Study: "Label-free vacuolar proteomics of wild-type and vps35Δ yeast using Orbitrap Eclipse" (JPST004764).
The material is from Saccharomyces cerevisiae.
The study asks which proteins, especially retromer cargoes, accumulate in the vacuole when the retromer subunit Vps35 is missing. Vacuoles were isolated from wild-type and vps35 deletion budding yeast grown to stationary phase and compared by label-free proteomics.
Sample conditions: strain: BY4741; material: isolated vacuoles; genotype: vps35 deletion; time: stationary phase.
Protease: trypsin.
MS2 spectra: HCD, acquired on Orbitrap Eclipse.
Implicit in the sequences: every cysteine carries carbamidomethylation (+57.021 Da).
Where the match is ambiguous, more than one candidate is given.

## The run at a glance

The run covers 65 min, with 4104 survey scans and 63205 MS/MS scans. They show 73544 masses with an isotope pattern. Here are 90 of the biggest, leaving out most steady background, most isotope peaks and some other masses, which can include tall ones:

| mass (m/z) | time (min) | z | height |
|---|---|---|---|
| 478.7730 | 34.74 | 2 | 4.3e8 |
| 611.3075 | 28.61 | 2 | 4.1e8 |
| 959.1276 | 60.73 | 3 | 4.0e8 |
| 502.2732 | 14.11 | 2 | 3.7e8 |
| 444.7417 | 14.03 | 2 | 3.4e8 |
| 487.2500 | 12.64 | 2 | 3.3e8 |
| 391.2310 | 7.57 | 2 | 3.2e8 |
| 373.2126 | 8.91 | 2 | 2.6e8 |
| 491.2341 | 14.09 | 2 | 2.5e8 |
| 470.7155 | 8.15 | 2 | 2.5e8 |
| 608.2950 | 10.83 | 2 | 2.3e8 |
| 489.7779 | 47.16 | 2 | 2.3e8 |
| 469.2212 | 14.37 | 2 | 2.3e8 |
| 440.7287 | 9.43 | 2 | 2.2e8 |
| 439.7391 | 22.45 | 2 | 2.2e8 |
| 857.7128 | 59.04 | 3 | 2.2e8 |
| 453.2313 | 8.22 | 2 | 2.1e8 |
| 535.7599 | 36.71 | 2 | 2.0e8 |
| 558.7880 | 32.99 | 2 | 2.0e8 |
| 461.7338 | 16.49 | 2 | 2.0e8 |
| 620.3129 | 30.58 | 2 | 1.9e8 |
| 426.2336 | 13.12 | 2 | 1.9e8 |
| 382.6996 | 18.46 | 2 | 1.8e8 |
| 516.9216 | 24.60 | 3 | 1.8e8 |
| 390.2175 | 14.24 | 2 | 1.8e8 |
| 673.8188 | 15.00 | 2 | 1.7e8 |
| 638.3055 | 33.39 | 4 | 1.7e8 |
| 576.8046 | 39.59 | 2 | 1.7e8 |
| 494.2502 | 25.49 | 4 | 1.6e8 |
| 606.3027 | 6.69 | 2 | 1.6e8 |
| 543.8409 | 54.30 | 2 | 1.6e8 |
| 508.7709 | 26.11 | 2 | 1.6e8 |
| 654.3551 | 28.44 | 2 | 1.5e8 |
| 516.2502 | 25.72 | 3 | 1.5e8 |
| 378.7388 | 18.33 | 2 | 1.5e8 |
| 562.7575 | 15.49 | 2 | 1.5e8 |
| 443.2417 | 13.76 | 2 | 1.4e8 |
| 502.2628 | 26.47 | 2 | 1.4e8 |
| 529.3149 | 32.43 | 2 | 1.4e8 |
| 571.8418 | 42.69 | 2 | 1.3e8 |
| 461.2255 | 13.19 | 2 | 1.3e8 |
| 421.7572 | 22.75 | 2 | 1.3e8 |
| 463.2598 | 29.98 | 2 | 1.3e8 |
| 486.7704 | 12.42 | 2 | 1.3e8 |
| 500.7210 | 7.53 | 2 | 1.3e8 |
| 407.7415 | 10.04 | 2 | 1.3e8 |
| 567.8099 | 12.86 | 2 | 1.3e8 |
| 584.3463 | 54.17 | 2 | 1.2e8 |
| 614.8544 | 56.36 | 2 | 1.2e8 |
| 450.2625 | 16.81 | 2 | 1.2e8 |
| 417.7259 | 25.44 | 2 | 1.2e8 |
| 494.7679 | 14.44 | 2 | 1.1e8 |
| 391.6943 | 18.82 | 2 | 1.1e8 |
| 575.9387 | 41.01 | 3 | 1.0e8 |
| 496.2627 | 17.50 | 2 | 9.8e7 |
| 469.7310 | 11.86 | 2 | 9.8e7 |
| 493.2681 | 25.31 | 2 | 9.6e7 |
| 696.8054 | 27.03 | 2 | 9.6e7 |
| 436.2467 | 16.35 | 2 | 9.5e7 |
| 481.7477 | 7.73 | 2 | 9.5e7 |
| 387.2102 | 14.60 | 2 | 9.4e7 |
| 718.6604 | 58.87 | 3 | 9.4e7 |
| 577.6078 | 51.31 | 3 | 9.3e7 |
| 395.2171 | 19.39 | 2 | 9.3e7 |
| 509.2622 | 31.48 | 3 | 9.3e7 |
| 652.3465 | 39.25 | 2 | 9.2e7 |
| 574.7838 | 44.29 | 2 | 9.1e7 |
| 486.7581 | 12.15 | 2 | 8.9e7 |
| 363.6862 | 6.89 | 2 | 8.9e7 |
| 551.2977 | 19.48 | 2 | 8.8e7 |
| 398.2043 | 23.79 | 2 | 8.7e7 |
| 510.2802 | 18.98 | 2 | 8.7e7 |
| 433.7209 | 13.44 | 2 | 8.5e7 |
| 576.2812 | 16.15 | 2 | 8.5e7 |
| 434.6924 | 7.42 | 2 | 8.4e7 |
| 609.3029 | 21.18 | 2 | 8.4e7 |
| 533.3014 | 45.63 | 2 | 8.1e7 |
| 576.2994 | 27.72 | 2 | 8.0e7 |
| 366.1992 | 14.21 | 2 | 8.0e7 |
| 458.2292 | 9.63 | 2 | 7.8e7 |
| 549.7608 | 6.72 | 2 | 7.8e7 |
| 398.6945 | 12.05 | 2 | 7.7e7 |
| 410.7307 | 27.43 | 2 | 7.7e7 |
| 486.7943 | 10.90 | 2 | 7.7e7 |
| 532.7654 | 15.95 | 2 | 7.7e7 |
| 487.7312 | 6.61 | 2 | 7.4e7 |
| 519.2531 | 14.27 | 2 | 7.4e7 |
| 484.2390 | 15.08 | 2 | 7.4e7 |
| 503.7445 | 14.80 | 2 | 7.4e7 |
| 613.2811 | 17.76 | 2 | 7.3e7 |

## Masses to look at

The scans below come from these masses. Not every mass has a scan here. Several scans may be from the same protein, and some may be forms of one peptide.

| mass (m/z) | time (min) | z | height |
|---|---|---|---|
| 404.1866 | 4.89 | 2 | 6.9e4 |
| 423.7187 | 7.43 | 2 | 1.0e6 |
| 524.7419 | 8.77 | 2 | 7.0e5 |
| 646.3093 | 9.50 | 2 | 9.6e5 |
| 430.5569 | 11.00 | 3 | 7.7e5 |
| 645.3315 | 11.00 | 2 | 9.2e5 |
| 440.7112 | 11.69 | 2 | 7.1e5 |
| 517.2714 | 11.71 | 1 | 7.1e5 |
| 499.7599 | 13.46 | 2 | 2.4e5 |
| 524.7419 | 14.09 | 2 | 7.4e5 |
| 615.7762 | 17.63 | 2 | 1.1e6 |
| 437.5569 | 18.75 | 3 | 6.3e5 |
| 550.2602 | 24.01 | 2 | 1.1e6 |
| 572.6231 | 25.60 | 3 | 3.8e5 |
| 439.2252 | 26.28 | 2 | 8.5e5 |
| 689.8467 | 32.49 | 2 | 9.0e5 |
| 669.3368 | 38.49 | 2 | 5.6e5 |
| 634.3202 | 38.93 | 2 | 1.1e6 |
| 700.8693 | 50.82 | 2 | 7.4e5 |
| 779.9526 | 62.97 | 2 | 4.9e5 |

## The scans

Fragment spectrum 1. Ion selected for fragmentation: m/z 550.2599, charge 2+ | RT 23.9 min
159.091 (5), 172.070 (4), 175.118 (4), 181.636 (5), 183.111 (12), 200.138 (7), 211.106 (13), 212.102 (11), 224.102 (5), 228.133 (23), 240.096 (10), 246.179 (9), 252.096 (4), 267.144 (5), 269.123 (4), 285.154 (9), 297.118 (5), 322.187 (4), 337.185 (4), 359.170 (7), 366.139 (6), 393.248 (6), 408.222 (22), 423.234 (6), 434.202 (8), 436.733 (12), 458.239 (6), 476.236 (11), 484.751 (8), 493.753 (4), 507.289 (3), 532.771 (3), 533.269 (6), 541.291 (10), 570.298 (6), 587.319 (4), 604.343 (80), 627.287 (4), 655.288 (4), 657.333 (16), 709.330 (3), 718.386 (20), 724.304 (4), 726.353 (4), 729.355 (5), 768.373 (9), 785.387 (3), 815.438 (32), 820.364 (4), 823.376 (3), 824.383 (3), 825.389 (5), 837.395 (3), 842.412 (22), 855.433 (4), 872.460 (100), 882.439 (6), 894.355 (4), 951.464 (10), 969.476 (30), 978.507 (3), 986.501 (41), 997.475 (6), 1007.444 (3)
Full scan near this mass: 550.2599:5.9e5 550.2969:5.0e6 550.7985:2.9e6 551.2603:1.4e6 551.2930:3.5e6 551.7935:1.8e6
Peak labels: 175.118 [y1]; 240.096 [b2-H2O]; 297.118 [b3-H2O]; 322.187 [y2]; 423.234 [y3]; 570.298 [y4]; 657.333 [y5]; 768.373 [y6-NH3]; 785.387 [y6]; 825.389 [y7-NH3]; 842.412 [y7]
Rank 1: EQGQSFTFR
Confidence in the match: 90%
Alternatives: none in contention
Source protein: Putative oligopeptide transporter YGL114W (YGL114W, P53134)
Probable second peptide in the scan: INGPNPNFVK (2+), giving 228.133 [b2]; 246.179 [y2]; 285.154 [b3]; 393.248 [y3]; 507.289 [y4]; 604.343 [y5]; 718.386 [y6]; 815.438 [y7]; 872.460 [y8]; 986.501 [y9]

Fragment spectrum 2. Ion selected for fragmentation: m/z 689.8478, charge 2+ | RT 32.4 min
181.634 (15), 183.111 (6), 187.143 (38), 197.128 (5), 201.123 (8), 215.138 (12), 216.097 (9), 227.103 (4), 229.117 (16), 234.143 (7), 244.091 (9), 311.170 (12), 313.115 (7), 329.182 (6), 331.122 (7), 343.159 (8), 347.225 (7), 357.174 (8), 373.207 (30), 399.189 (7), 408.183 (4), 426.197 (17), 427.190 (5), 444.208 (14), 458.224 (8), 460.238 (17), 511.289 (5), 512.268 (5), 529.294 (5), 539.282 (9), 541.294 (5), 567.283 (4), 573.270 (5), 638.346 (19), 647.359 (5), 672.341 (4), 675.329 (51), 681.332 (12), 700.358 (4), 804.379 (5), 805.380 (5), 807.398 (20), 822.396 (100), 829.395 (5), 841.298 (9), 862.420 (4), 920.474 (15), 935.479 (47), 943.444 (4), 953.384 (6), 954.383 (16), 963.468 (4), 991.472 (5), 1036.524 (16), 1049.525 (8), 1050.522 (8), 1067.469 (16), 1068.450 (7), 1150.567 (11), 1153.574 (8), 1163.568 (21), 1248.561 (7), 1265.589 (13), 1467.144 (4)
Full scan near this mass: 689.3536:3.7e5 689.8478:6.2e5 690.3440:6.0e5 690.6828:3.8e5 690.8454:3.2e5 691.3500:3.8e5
Peak labels: 187.143 [internal TL-CO]; 197.128 [internal TL-H2O]; 201.123 [a2]; 215.138 [internal TL]; 216.097 [internal NT]; 227.103 [internal PE]; 229.117 [b2]; 311.170 [internal NTL-H2O]; 313.115 [internal DNT-H2O]; 329.182 [internal NTL]; 331.122 [internal DNT]; 343.159 [b3]; 373.207 [y3]; 426.197 [b4-H2O]; 444.208 [b4]; 460.238 [y4]; 539.282 [b5-H2O]; 675.329 [y6]; 681.332 [precursor-NH3 2+]; 804.379 [y7-H2O]; 805.380 [y7-H2O iso1]; 822.396 [y7]; 935.479 [y8]; 1036.524 [y9]; 1150.567 [y10]; 1248.561 [y11-NH3]; 1265.589 [y11]
Rank 1: LDNTLFSQSPEK
Confidence in the match: 99%
Alternatives: none in contention
Source protein: Methionine--tRNA ligase, cytoplasmic (MES1, P00958)

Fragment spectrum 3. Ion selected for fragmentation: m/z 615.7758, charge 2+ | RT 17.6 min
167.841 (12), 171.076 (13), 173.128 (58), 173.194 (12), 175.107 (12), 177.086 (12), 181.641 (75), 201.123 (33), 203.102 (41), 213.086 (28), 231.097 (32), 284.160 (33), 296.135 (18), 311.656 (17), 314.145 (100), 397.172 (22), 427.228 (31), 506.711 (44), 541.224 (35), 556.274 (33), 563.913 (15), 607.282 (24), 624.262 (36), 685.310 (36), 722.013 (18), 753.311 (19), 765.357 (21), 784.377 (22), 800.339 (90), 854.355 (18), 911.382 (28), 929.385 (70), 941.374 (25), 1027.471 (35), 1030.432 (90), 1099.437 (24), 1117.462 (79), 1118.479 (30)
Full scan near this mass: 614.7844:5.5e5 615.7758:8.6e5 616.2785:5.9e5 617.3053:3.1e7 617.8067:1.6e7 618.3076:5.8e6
Peak labels: 173.128 [a2]; 177.086 [y2]; 201.123 [b2]; 203.102 [internal TE-CO]; 213.086 [internal TE-H2O]; 231.097 [internal TE]; 284.160 [b3-H2O]; 296.135 [y3-H2O]; 314.145 [y3]; 427.228 [y4]; 506.711 [y9-H2O 2+]; 556.274 [y5]; 685.310 [y6]; 800.339 [y7]; 911.382 [y8-H2O]; 929.385 [y8]; 1030.432 [y9]; 1099.437 [y10-H2O]; 1117.462 [y10]
Rank 1: LSTEDEEIHSA
Confidence in the match: 99%
Alternatives: none in contention
Source protein: Centromere-binding protein 1 (CBF1, P17106)

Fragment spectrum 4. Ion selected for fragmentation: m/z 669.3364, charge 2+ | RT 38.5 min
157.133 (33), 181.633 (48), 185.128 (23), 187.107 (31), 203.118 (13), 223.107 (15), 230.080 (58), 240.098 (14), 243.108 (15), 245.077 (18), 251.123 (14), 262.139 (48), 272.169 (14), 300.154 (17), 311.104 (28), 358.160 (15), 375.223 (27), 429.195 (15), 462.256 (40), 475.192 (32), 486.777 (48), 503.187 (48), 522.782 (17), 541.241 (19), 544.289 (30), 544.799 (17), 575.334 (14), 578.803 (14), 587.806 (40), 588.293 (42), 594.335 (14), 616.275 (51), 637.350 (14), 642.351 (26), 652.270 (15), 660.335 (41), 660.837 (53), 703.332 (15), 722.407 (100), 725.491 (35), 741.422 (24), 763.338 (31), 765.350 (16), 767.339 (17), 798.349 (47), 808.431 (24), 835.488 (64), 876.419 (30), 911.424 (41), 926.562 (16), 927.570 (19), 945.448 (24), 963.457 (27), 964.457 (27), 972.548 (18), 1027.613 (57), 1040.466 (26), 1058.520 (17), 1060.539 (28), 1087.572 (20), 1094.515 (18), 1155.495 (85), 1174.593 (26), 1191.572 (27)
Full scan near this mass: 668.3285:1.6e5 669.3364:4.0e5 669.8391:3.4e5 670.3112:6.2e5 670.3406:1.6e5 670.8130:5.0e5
Peak labels: 223.107 [a2]; 262.139 [y2]; 375.223 [y3]; 462.256 [y4]; 475.192 [a4]; 486.777 [y8 2+]; 503.187 [b4]; 544.289 [y9 2+]; 575.334 [y5]; 578.803 [y10-H2O 2+]; 587.806 [y10 2+]; 616.275 [b5]; 660.335 [precursor-H2O 2+]; 660.837 [precursor-H2O 2+ iso1]; 722.407 [y6]; 763.338 [b6]; 835.488 [y7]; 876.419 [b7]; 945.448 [b8-H2O]; 963.457 [b8]; 964.457 [b8 iso1]; 972.548 [y8]; 1058.520 [b9-H2O]; 1087.572 [y9]; 1174.593 [y10]; 1191.572 [b10]
Rank 1: YSDHIFLSLDK
Confidence in the match: 99%
Alternatives: none in contention
Source protein: Methionine--tRNA ligase, cytoplasmic (MES1, P00958)

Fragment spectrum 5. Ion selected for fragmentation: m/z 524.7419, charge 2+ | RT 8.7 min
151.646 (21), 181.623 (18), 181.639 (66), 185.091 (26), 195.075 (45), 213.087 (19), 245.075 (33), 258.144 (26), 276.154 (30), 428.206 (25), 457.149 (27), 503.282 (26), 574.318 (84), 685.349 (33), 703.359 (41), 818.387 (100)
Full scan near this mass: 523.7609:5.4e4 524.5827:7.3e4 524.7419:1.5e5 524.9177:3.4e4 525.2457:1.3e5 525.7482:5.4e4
Peak labels: 213.087 [b2-H2O]; 245.075 [internal DE]; 258.144 [y2-H2O]; 276.154 [y2]; 503.282 [y4]; 574.318 [y5]; 685.349 [y6-H2O]; 703.359 [y6]; 818.387 [y7]
Rank 1: ETDEANIEK
Confidence in the match: 99%
Alternatives: none in contention
Source protein: Centromere-binding protein 1 (CBF1, P17106)

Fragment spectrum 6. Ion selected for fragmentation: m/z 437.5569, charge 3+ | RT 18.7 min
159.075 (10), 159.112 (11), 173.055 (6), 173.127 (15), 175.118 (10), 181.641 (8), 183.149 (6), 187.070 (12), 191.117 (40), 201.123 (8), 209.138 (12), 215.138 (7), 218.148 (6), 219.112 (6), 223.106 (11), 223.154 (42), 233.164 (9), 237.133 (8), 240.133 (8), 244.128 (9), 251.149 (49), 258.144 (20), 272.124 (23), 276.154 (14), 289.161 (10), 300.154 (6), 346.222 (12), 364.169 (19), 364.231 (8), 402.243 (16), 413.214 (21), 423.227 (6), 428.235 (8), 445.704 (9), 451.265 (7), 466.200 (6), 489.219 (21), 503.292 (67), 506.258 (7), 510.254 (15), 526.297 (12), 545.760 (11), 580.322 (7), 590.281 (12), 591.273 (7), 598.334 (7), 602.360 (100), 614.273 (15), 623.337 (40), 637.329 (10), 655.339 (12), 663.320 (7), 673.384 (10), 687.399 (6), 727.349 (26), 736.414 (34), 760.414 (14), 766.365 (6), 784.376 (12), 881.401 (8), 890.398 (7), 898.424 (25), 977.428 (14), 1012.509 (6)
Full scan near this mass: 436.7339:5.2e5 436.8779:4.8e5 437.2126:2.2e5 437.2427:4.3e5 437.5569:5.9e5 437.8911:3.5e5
Peak labels: 258.144 [y2-H2O]; 276.154 [y2]; 300.154 [b3]; 413.214 [y3]; 506.258 [y8 2+]; 510.254 [b5-NH3]; 526.297 [y4]; 590.281 [y10-H2O 2+]; 637.329 [y5-H2O]; 655.339 [y5]; 766.365 [y6-H2O]; 784.376 [y6]; 881.401 [y7-NH3]; 898.424 [y7]
Rank 1: IGELNEEIHEK
Confidence in the match: 99%
Alternatives: none in contention
Source protein: Phosphate metabolism protein 7 (PHM7, Q12252)

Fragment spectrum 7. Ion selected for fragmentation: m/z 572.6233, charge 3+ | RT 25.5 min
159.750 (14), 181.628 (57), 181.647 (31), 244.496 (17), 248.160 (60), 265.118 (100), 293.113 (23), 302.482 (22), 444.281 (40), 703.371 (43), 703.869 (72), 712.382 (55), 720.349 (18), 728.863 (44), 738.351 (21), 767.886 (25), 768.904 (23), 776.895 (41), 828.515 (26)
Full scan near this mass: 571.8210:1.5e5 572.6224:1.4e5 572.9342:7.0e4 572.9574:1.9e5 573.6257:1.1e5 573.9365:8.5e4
Peak labels: 248.160 [y2]; 265.118 [a2]; 293.113 [b2]; 444.281 [y4]; 703.371 [y13-H2O 2+]; 703.869 [y13-NH3 2+]; 712.382 [y13 2+]; 776.895 [y14 2+]; 828.515 [y8]
Rank 1: YEQDNTHGILTPVTK
Confidence in the match: 90%
Alternatives: none in contention
Source protein: Phosphate metabolism protein 7 (PHM7, Q12252)

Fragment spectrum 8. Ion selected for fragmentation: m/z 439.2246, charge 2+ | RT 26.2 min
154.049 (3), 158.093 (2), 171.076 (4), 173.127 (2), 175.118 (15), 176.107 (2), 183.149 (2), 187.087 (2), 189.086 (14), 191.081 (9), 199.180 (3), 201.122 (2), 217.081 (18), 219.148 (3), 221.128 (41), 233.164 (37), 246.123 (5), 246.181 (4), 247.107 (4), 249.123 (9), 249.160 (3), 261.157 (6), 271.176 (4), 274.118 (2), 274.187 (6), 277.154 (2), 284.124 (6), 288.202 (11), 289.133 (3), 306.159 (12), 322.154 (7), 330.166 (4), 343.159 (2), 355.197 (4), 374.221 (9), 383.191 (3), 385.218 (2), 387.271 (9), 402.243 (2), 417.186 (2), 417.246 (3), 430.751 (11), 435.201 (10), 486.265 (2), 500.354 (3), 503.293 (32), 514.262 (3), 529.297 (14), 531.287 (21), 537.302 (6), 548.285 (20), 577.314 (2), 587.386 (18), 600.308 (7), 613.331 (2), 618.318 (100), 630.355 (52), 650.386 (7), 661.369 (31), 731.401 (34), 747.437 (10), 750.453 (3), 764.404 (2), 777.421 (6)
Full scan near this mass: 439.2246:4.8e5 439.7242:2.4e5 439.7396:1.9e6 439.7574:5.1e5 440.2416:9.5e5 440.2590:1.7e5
Peak labels: 158.093 [y1-NH3]; 175.118 [y1]; 189.086 [a2]; 217.081 [b2]; 289.133 [y2-NH3]; 306.159 [y2]; 330.166 [b3]; 417.186 [y3-H2O]; 435.201 [y3]; 548.285 [y4]; 661.369 [y5]
Rank 1: SELLEMR
Confidence in the match: 99%
Alternatives: none in contention
Source protein: Putative oligopeptide transporter YGL114W (YGL114W, P53134)
Probable second peptide in the scan: TFVNEIR (2+), giving 249.123 [b2]; 288.202 [y2]; 417.246 [y3]; 531.287 [y4]; 630.355 [y5]; 777.421 [y6]

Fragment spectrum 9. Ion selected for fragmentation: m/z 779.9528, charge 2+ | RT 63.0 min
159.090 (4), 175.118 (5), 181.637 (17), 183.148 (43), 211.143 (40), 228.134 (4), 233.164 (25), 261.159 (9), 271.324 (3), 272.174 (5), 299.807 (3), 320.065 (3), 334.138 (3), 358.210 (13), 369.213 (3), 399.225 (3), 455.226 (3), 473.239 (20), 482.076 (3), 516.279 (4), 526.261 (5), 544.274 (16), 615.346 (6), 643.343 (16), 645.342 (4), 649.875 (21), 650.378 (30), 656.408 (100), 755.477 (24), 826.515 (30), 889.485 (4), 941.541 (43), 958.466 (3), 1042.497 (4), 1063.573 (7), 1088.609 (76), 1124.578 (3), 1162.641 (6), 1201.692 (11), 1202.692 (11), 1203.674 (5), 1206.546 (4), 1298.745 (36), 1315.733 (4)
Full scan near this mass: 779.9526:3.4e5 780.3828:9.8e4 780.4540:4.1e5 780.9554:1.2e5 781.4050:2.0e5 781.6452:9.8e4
Peak labels: 175.118 [y1]; 183.148 [internal IP-CO]; 211.143 [internal IP]; 233.164 [a2]; 261.159 [b2]; 334.138 [internal FDA]; 358.210 [b3]; 369.213 [internal PLSA]; 473.239 [internal PLFD]; 544.274 [internal PLFDA]; 643.343 [internal PLFDAV]; 649.875 [y12 2+]; 650.378 [y12 2+ iso1]; 656.408 [y6]; 755.477 [y7]; 826.515 [y8]; 941.541 [y9]; 1088.609 [y10]; 1201.692 [y11]; 1202.692 [y11 iso1]; 1298.745 [y12]
Rank 1: FIPLFDAVPLSAIR
Confidence in the match: 99%
Alternatives: none in contention
Source protein: Phosphate metabolism protein 7 (PHM7, Q12252)

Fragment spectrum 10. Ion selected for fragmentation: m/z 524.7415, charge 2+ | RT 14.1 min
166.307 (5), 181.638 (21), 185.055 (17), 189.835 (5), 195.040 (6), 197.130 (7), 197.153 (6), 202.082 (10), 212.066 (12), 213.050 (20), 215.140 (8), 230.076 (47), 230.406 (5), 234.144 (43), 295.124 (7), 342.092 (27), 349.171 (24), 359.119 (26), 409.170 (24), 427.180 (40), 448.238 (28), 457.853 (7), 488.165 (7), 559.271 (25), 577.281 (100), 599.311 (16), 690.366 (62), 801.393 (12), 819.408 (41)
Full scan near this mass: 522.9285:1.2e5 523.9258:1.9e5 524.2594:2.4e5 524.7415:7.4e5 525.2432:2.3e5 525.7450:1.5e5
Peak labels: 202.082 [a2]; 212.066 [b2-H2O]; 213.050 [b2-NH3]; 230.076 [b2]; 234.144 [y2]; 342.092 [b3-NH3]; 349.171 [y3]; 359.119 [b3]; 448.238 [y4]; 559.271 [y5-H2O]; 577.281 [y5]; 690.366 [y6]; 801.393 [y7-H2O]; 819.408 [y7]
Rank 1: DNEIEVDSK
Confidence in the match: 99%
Alternatives: none in contention
Source protein: Putative oligopeptide transporter YGL114W (YGL114W, P53134)

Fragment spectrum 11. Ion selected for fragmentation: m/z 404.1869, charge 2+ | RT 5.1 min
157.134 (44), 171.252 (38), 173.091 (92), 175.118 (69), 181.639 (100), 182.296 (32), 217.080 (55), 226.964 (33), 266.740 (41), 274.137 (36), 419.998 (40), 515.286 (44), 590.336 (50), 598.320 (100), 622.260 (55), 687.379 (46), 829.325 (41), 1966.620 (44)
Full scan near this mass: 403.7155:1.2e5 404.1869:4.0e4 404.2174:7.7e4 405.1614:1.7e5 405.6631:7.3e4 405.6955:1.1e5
Peak labels: nothing assigned
Rank 1: unidentified

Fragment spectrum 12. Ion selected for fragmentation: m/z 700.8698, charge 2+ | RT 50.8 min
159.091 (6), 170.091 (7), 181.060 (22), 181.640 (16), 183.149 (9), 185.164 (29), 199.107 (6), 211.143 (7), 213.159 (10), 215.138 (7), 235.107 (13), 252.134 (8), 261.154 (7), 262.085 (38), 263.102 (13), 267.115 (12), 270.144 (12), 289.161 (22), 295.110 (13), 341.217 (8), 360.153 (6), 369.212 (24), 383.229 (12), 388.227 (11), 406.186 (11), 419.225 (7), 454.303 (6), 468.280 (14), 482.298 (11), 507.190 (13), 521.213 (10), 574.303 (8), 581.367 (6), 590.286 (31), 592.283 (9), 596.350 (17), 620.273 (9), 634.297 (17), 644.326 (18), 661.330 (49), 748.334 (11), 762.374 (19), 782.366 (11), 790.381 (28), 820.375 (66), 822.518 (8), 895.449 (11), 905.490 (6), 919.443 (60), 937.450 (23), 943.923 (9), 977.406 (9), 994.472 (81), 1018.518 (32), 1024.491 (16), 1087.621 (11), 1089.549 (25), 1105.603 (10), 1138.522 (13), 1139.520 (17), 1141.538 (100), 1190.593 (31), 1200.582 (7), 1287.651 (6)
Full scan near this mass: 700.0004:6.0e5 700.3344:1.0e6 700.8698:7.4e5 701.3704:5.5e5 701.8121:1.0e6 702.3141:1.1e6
Peak labels: 159.091 [imm(W)]; 183.149 [a2]; 211.143 [b2]; 252.134 [internal PTA-H2O]; 270.144 [internal PTA]; 369.212 [internal PTAV]; 383.229 [b4]; 406.186 [y3]; 454.303 [a5]; 468.280 [internal PTAVV]; 482.298 [b5]; 521.213 [y4]; 581.367 [b6]; 634.297 [y5]; 644.326 [y11 2+]; 820.375 [y6]; 919.443 [y7]; 1018.518 [y8]; 1089.549 [y9]; 1190.593 [y10]; 1287.651 [y11]
Rank 1: IPTAVVWIDCAR
Confidence in the match: 99%
Alternatives: none in contention
Source protein: Putative oligopeptide transporter YGL114W (YGL114W, P53134)

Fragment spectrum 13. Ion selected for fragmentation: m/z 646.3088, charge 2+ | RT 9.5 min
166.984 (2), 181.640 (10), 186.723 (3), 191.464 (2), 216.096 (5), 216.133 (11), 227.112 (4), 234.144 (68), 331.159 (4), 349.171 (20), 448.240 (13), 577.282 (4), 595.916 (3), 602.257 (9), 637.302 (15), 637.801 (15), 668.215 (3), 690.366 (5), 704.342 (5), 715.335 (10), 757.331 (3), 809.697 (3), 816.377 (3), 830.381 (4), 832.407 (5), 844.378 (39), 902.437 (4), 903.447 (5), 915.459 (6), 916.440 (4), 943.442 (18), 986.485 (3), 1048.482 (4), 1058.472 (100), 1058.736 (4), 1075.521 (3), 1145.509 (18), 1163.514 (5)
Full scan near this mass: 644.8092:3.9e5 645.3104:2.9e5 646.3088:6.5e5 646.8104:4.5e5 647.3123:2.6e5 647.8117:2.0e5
Relative to scan 10, the neutral mass is about 243.13 Da heavier. Recurring here: that scan's y2, y3, y4, y5 and y6. Shifted by that mass: scan 10's b3 to 602.257 (b5 here).
Peak labels: 216.133 [y2-H2O]; 227.112 [b2-NH3]; 234.144 [y2]; 331.159 [y3-H2O]; 349.171 [y3]; 448.240 [y4]; 577.282 [y5]; 602.257 [b5]; 637.302 [precursor-H2O 2+]; 637.801 [precursor-NH3 2+]; 690.366 [y6]; 715.335 [b6]; 844.378 [b7]; 943.442 [b8]; 1048.482 [y9]; 1058.472 [b9]; 1145.509 [b10]
Rank 1: SRDNEIEVDSK
Confidence in the match: 99%
Alternatives: none in contention
Source protein: Putative oligopeptide transporter YGL114W (YGL114W, P53134)

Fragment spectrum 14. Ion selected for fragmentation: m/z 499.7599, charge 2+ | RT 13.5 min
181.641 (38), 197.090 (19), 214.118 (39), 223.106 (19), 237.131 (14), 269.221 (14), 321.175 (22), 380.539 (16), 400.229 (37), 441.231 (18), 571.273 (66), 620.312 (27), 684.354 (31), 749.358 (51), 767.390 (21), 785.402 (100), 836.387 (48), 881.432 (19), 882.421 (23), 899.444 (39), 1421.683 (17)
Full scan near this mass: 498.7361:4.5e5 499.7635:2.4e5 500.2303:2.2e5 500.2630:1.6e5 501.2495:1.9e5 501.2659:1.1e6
Peak labels: 197.090 [b2-NH3]; 214.118 [b2]; 321.175 [y3]; 571.273 [y5]; 684.354 [y6]; 767.390 [y7-H2O]; 785.402 [y7]; 881.432 [y8-H2O]; 882.421 [y8-NH3]; 899.444 [y8]
Rank 1: VNTLSYSSK
Confidence in the match: 99%
Alternatives: none in contention
Source protein: Phosphate metabolism protein 7 (PHM7, Q12252)

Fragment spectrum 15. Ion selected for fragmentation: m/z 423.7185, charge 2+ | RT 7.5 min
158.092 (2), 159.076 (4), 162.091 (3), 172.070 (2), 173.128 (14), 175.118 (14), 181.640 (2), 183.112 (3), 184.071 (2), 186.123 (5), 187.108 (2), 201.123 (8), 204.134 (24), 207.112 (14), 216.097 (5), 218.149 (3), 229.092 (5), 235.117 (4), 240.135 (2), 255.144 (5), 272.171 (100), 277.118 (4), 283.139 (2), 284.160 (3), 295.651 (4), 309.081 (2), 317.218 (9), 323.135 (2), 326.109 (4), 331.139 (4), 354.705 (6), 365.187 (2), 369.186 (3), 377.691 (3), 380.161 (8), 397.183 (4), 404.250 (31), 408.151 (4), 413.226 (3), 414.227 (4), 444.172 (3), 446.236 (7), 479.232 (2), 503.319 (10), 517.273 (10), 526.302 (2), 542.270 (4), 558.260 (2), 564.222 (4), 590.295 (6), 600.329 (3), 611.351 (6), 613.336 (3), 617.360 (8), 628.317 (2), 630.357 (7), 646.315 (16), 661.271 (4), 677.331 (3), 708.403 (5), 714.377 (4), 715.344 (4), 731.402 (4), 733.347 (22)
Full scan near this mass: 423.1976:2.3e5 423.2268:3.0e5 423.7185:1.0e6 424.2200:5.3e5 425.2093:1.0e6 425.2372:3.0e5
Peak labels: 158.092 [y1-NH3]; 159.076 [internal GT]; 173.128 [a2]; 175.118 [y1]; 183.112 [b2-H2O]; 201.123 [b2]; 240.135 [b3-H2O]; 255.144 [y2-NH3]; 272.171 [y2]; 369.186 [y3-H2O]; 646.315 [y6]; 715.344 [y7-H2O]; 733.347 [y7]
Rank 1: LSGTTDPR
Confidence in the match: 98%
Alternatives: none in contention
Source protein: Oleate-activated transcription factor 1 (OAF1, P39720)
Probable second peptide in the scan: GGNNVSLGK (2+), giving 204.134 [y2]; 229.092 [b3]; 317.218 [y3]; 404.250 [y4]; 503.319 [y5]; 617.360 [y6]; 731.402 [y7]

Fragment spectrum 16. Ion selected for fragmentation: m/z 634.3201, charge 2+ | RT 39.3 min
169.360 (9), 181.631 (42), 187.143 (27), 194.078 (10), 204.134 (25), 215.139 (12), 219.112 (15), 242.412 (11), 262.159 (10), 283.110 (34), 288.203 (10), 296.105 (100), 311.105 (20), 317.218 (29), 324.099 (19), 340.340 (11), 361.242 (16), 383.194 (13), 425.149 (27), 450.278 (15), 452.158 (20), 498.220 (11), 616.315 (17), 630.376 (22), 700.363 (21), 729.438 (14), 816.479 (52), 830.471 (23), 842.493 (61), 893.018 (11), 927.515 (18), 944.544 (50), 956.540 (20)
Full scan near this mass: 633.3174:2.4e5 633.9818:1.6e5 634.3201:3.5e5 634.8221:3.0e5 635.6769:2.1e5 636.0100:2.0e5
Peak labels: 204.134 [y2]; 296.105 [a2]; 317.218 [y3]; 324.099 [b2]; 452.158 [b3]; 630.376 [y6]; 729.438 [y7]; 816.479 [y8]; 927.515 [y9-NH3]; 944.544 [y9]
Rank 1: CYQSVEAILGK
Confidence in the match: 99%
Alternatives: none in contention
Source protein: Phosphate metabolism protein 7 (PHM7, Q12252)

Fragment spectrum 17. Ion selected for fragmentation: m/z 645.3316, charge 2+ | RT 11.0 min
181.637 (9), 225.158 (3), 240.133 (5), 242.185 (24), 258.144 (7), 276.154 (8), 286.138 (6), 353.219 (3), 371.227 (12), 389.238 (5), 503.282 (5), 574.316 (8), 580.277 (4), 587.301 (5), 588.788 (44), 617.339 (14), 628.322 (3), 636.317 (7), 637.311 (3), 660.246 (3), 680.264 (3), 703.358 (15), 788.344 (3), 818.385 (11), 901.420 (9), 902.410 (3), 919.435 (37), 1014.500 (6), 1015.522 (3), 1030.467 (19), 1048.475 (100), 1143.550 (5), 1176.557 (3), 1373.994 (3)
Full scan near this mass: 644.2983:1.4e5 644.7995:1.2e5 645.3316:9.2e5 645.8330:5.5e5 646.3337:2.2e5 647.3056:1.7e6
Compared with scan 5, the neutral mass is about 241.18 Da heavier. The peaks in common include scan 5's y2, y4, y5, y6 and y7.
Peak labels: 225.158 [b2-NH3]; 242.185 [b2]; 258.144 [y2-H2O]; 276.154 [y2]; 353.219 [b3-H2O]; 371.227 [b3]; 389.238 [y3]; 503.282 [y4]; 574.316 [y5]; 580.277 [y10-NH3 2+]; 587.301 [b5]; 588.788 [y10 2+]; 703.358 [y6]; 818.385 [y7]; 901.420 [b8]; 902.410 [y8-NH3]; 919.435 [y8]; 1014.500 [b9]; 1030.467 [y9-H2O]; 1048.475 [y9]; 1143.550 [b10]
Rank 1: LKETDEANIEK
Confidence in the match: 99%
Alternatives: none in contention
Source protein: Centromere-binding protein 1 (CBF1, P17106)

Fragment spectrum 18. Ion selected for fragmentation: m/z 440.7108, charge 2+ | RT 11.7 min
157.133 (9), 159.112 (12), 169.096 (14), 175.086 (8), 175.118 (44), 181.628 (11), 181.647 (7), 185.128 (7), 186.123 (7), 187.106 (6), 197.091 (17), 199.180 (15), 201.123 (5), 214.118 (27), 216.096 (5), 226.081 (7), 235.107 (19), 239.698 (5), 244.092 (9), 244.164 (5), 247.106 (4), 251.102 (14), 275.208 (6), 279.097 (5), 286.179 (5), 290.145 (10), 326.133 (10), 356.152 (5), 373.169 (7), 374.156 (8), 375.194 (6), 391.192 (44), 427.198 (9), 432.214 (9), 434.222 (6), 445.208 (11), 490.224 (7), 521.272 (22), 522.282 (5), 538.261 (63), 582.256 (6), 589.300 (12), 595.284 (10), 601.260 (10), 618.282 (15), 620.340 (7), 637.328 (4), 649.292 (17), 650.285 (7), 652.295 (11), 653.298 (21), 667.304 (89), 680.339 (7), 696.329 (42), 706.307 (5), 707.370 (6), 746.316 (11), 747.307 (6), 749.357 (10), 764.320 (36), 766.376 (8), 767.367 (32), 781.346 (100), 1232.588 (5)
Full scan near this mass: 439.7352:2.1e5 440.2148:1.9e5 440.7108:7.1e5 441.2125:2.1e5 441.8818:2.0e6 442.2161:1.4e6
Peak labels: 175.118 [y1]; 186.123 [a2]; 197.091 [b2-NH3]; 214.118 [b2]; 216.096 [internal NE-CO]; 226.081 [internal NE-H2O]; 244.092 [internal NE]; 290.145 [y2]; 326.133 [b3-NH3]; 391.192 [y3]; 490.224 [b4]; 538.261 [y4]; 649.292 [y5-H2O]; 667.304 [y5]; 706.307 [b6]; 764.320 [y6-NH3]; 781.346 [y6]
Rank 1: VNEFTDR
Confidence in the match: 99%
Alternatives: none in contention
Source protein: Oleate-activated transcription factor 1 (OAF1, P39720)

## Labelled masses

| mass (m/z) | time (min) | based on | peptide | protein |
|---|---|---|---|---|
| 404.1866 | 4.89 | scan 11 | no label | - |
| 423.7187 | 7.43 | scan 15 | LSGTTDPR | OAF1 |
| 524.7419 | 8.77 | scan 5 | ETDEANIEK | CBF1 |
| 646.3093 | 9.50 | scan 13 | SRDNEIEVDSK | YGL114W |
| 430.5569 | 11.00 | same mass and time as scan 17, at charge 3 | LKETDEANIEK | CBF1 |
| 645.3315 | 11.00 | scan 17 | LKETDEANIEK | CBF1 |
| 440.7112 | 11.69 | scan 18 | VNEFTDR | OAF1 |
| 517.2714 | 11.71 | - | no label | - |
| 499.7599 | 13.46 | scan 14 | VNTLSYSSK | PHM7 |
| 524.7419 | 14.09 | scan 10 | DNEIEVDSK | YGL114W |
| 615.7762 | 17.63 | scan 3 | LSTEDEEIHSA | CBF1 |
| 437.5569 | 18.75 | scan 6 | IGELNEEIHEK | PHM7 |
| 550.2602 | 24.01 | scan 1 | EQGQSFTFR | YGL114W |
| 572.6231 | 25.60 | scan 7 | YEQDNTHGILTPVTK | PHM7 |
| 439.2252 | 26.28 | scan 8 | SELLEMR | YGL114W |
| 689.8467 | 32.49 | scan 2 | LDNTLFSQSPEK | MES1 |
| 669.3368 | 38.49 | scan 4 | YSDHIFLSLDK | MES1 |
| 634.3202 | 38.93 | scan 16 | CYQSVEAILGK | PHM7 |
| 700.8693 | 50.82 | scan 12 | IPTAVVWIDCAR | YGL114W |
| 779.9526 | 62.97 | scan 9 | FIPLFDAVPLSAIR | PHM7 |

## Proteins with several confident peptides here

- Scans 1, 8, 10, 12 and 13: 5 peptides of Putative oligopeptide transporter YGL114W (YGL114W, P53134). These scans cover residues 127-135, 192-198, 430-440 and 598-609 of its 725 residues.
- Scans 2 and 4: 2 peptides of Methionine--tRNA ligase, cytoplasmic (MES1, P00958). These scans cover residues 378-388 and 658-669 of its 751 residues.
- Scans 3, 5 and 17: 3 peptides of Centromere-binding protein 1 (CBF1, P17106). These scans cover residues 10-20 and 270-280 of its 351 residues.
- Scans 6, 7, 9, 14 and 16: 5 peptides of Phosphate metabolism protein 7 (PHM7, Q12252). These scans cover residues 297-305, 307-317, 343-353, 686-699 and 730-744 of its 991 residues.
- Scans 15 and 18: 2 peptides of Oleate-activated transcription factor 1 (OAF1, P39720). These scans cover residues 277-283 and 784-791 of its 1047 residues.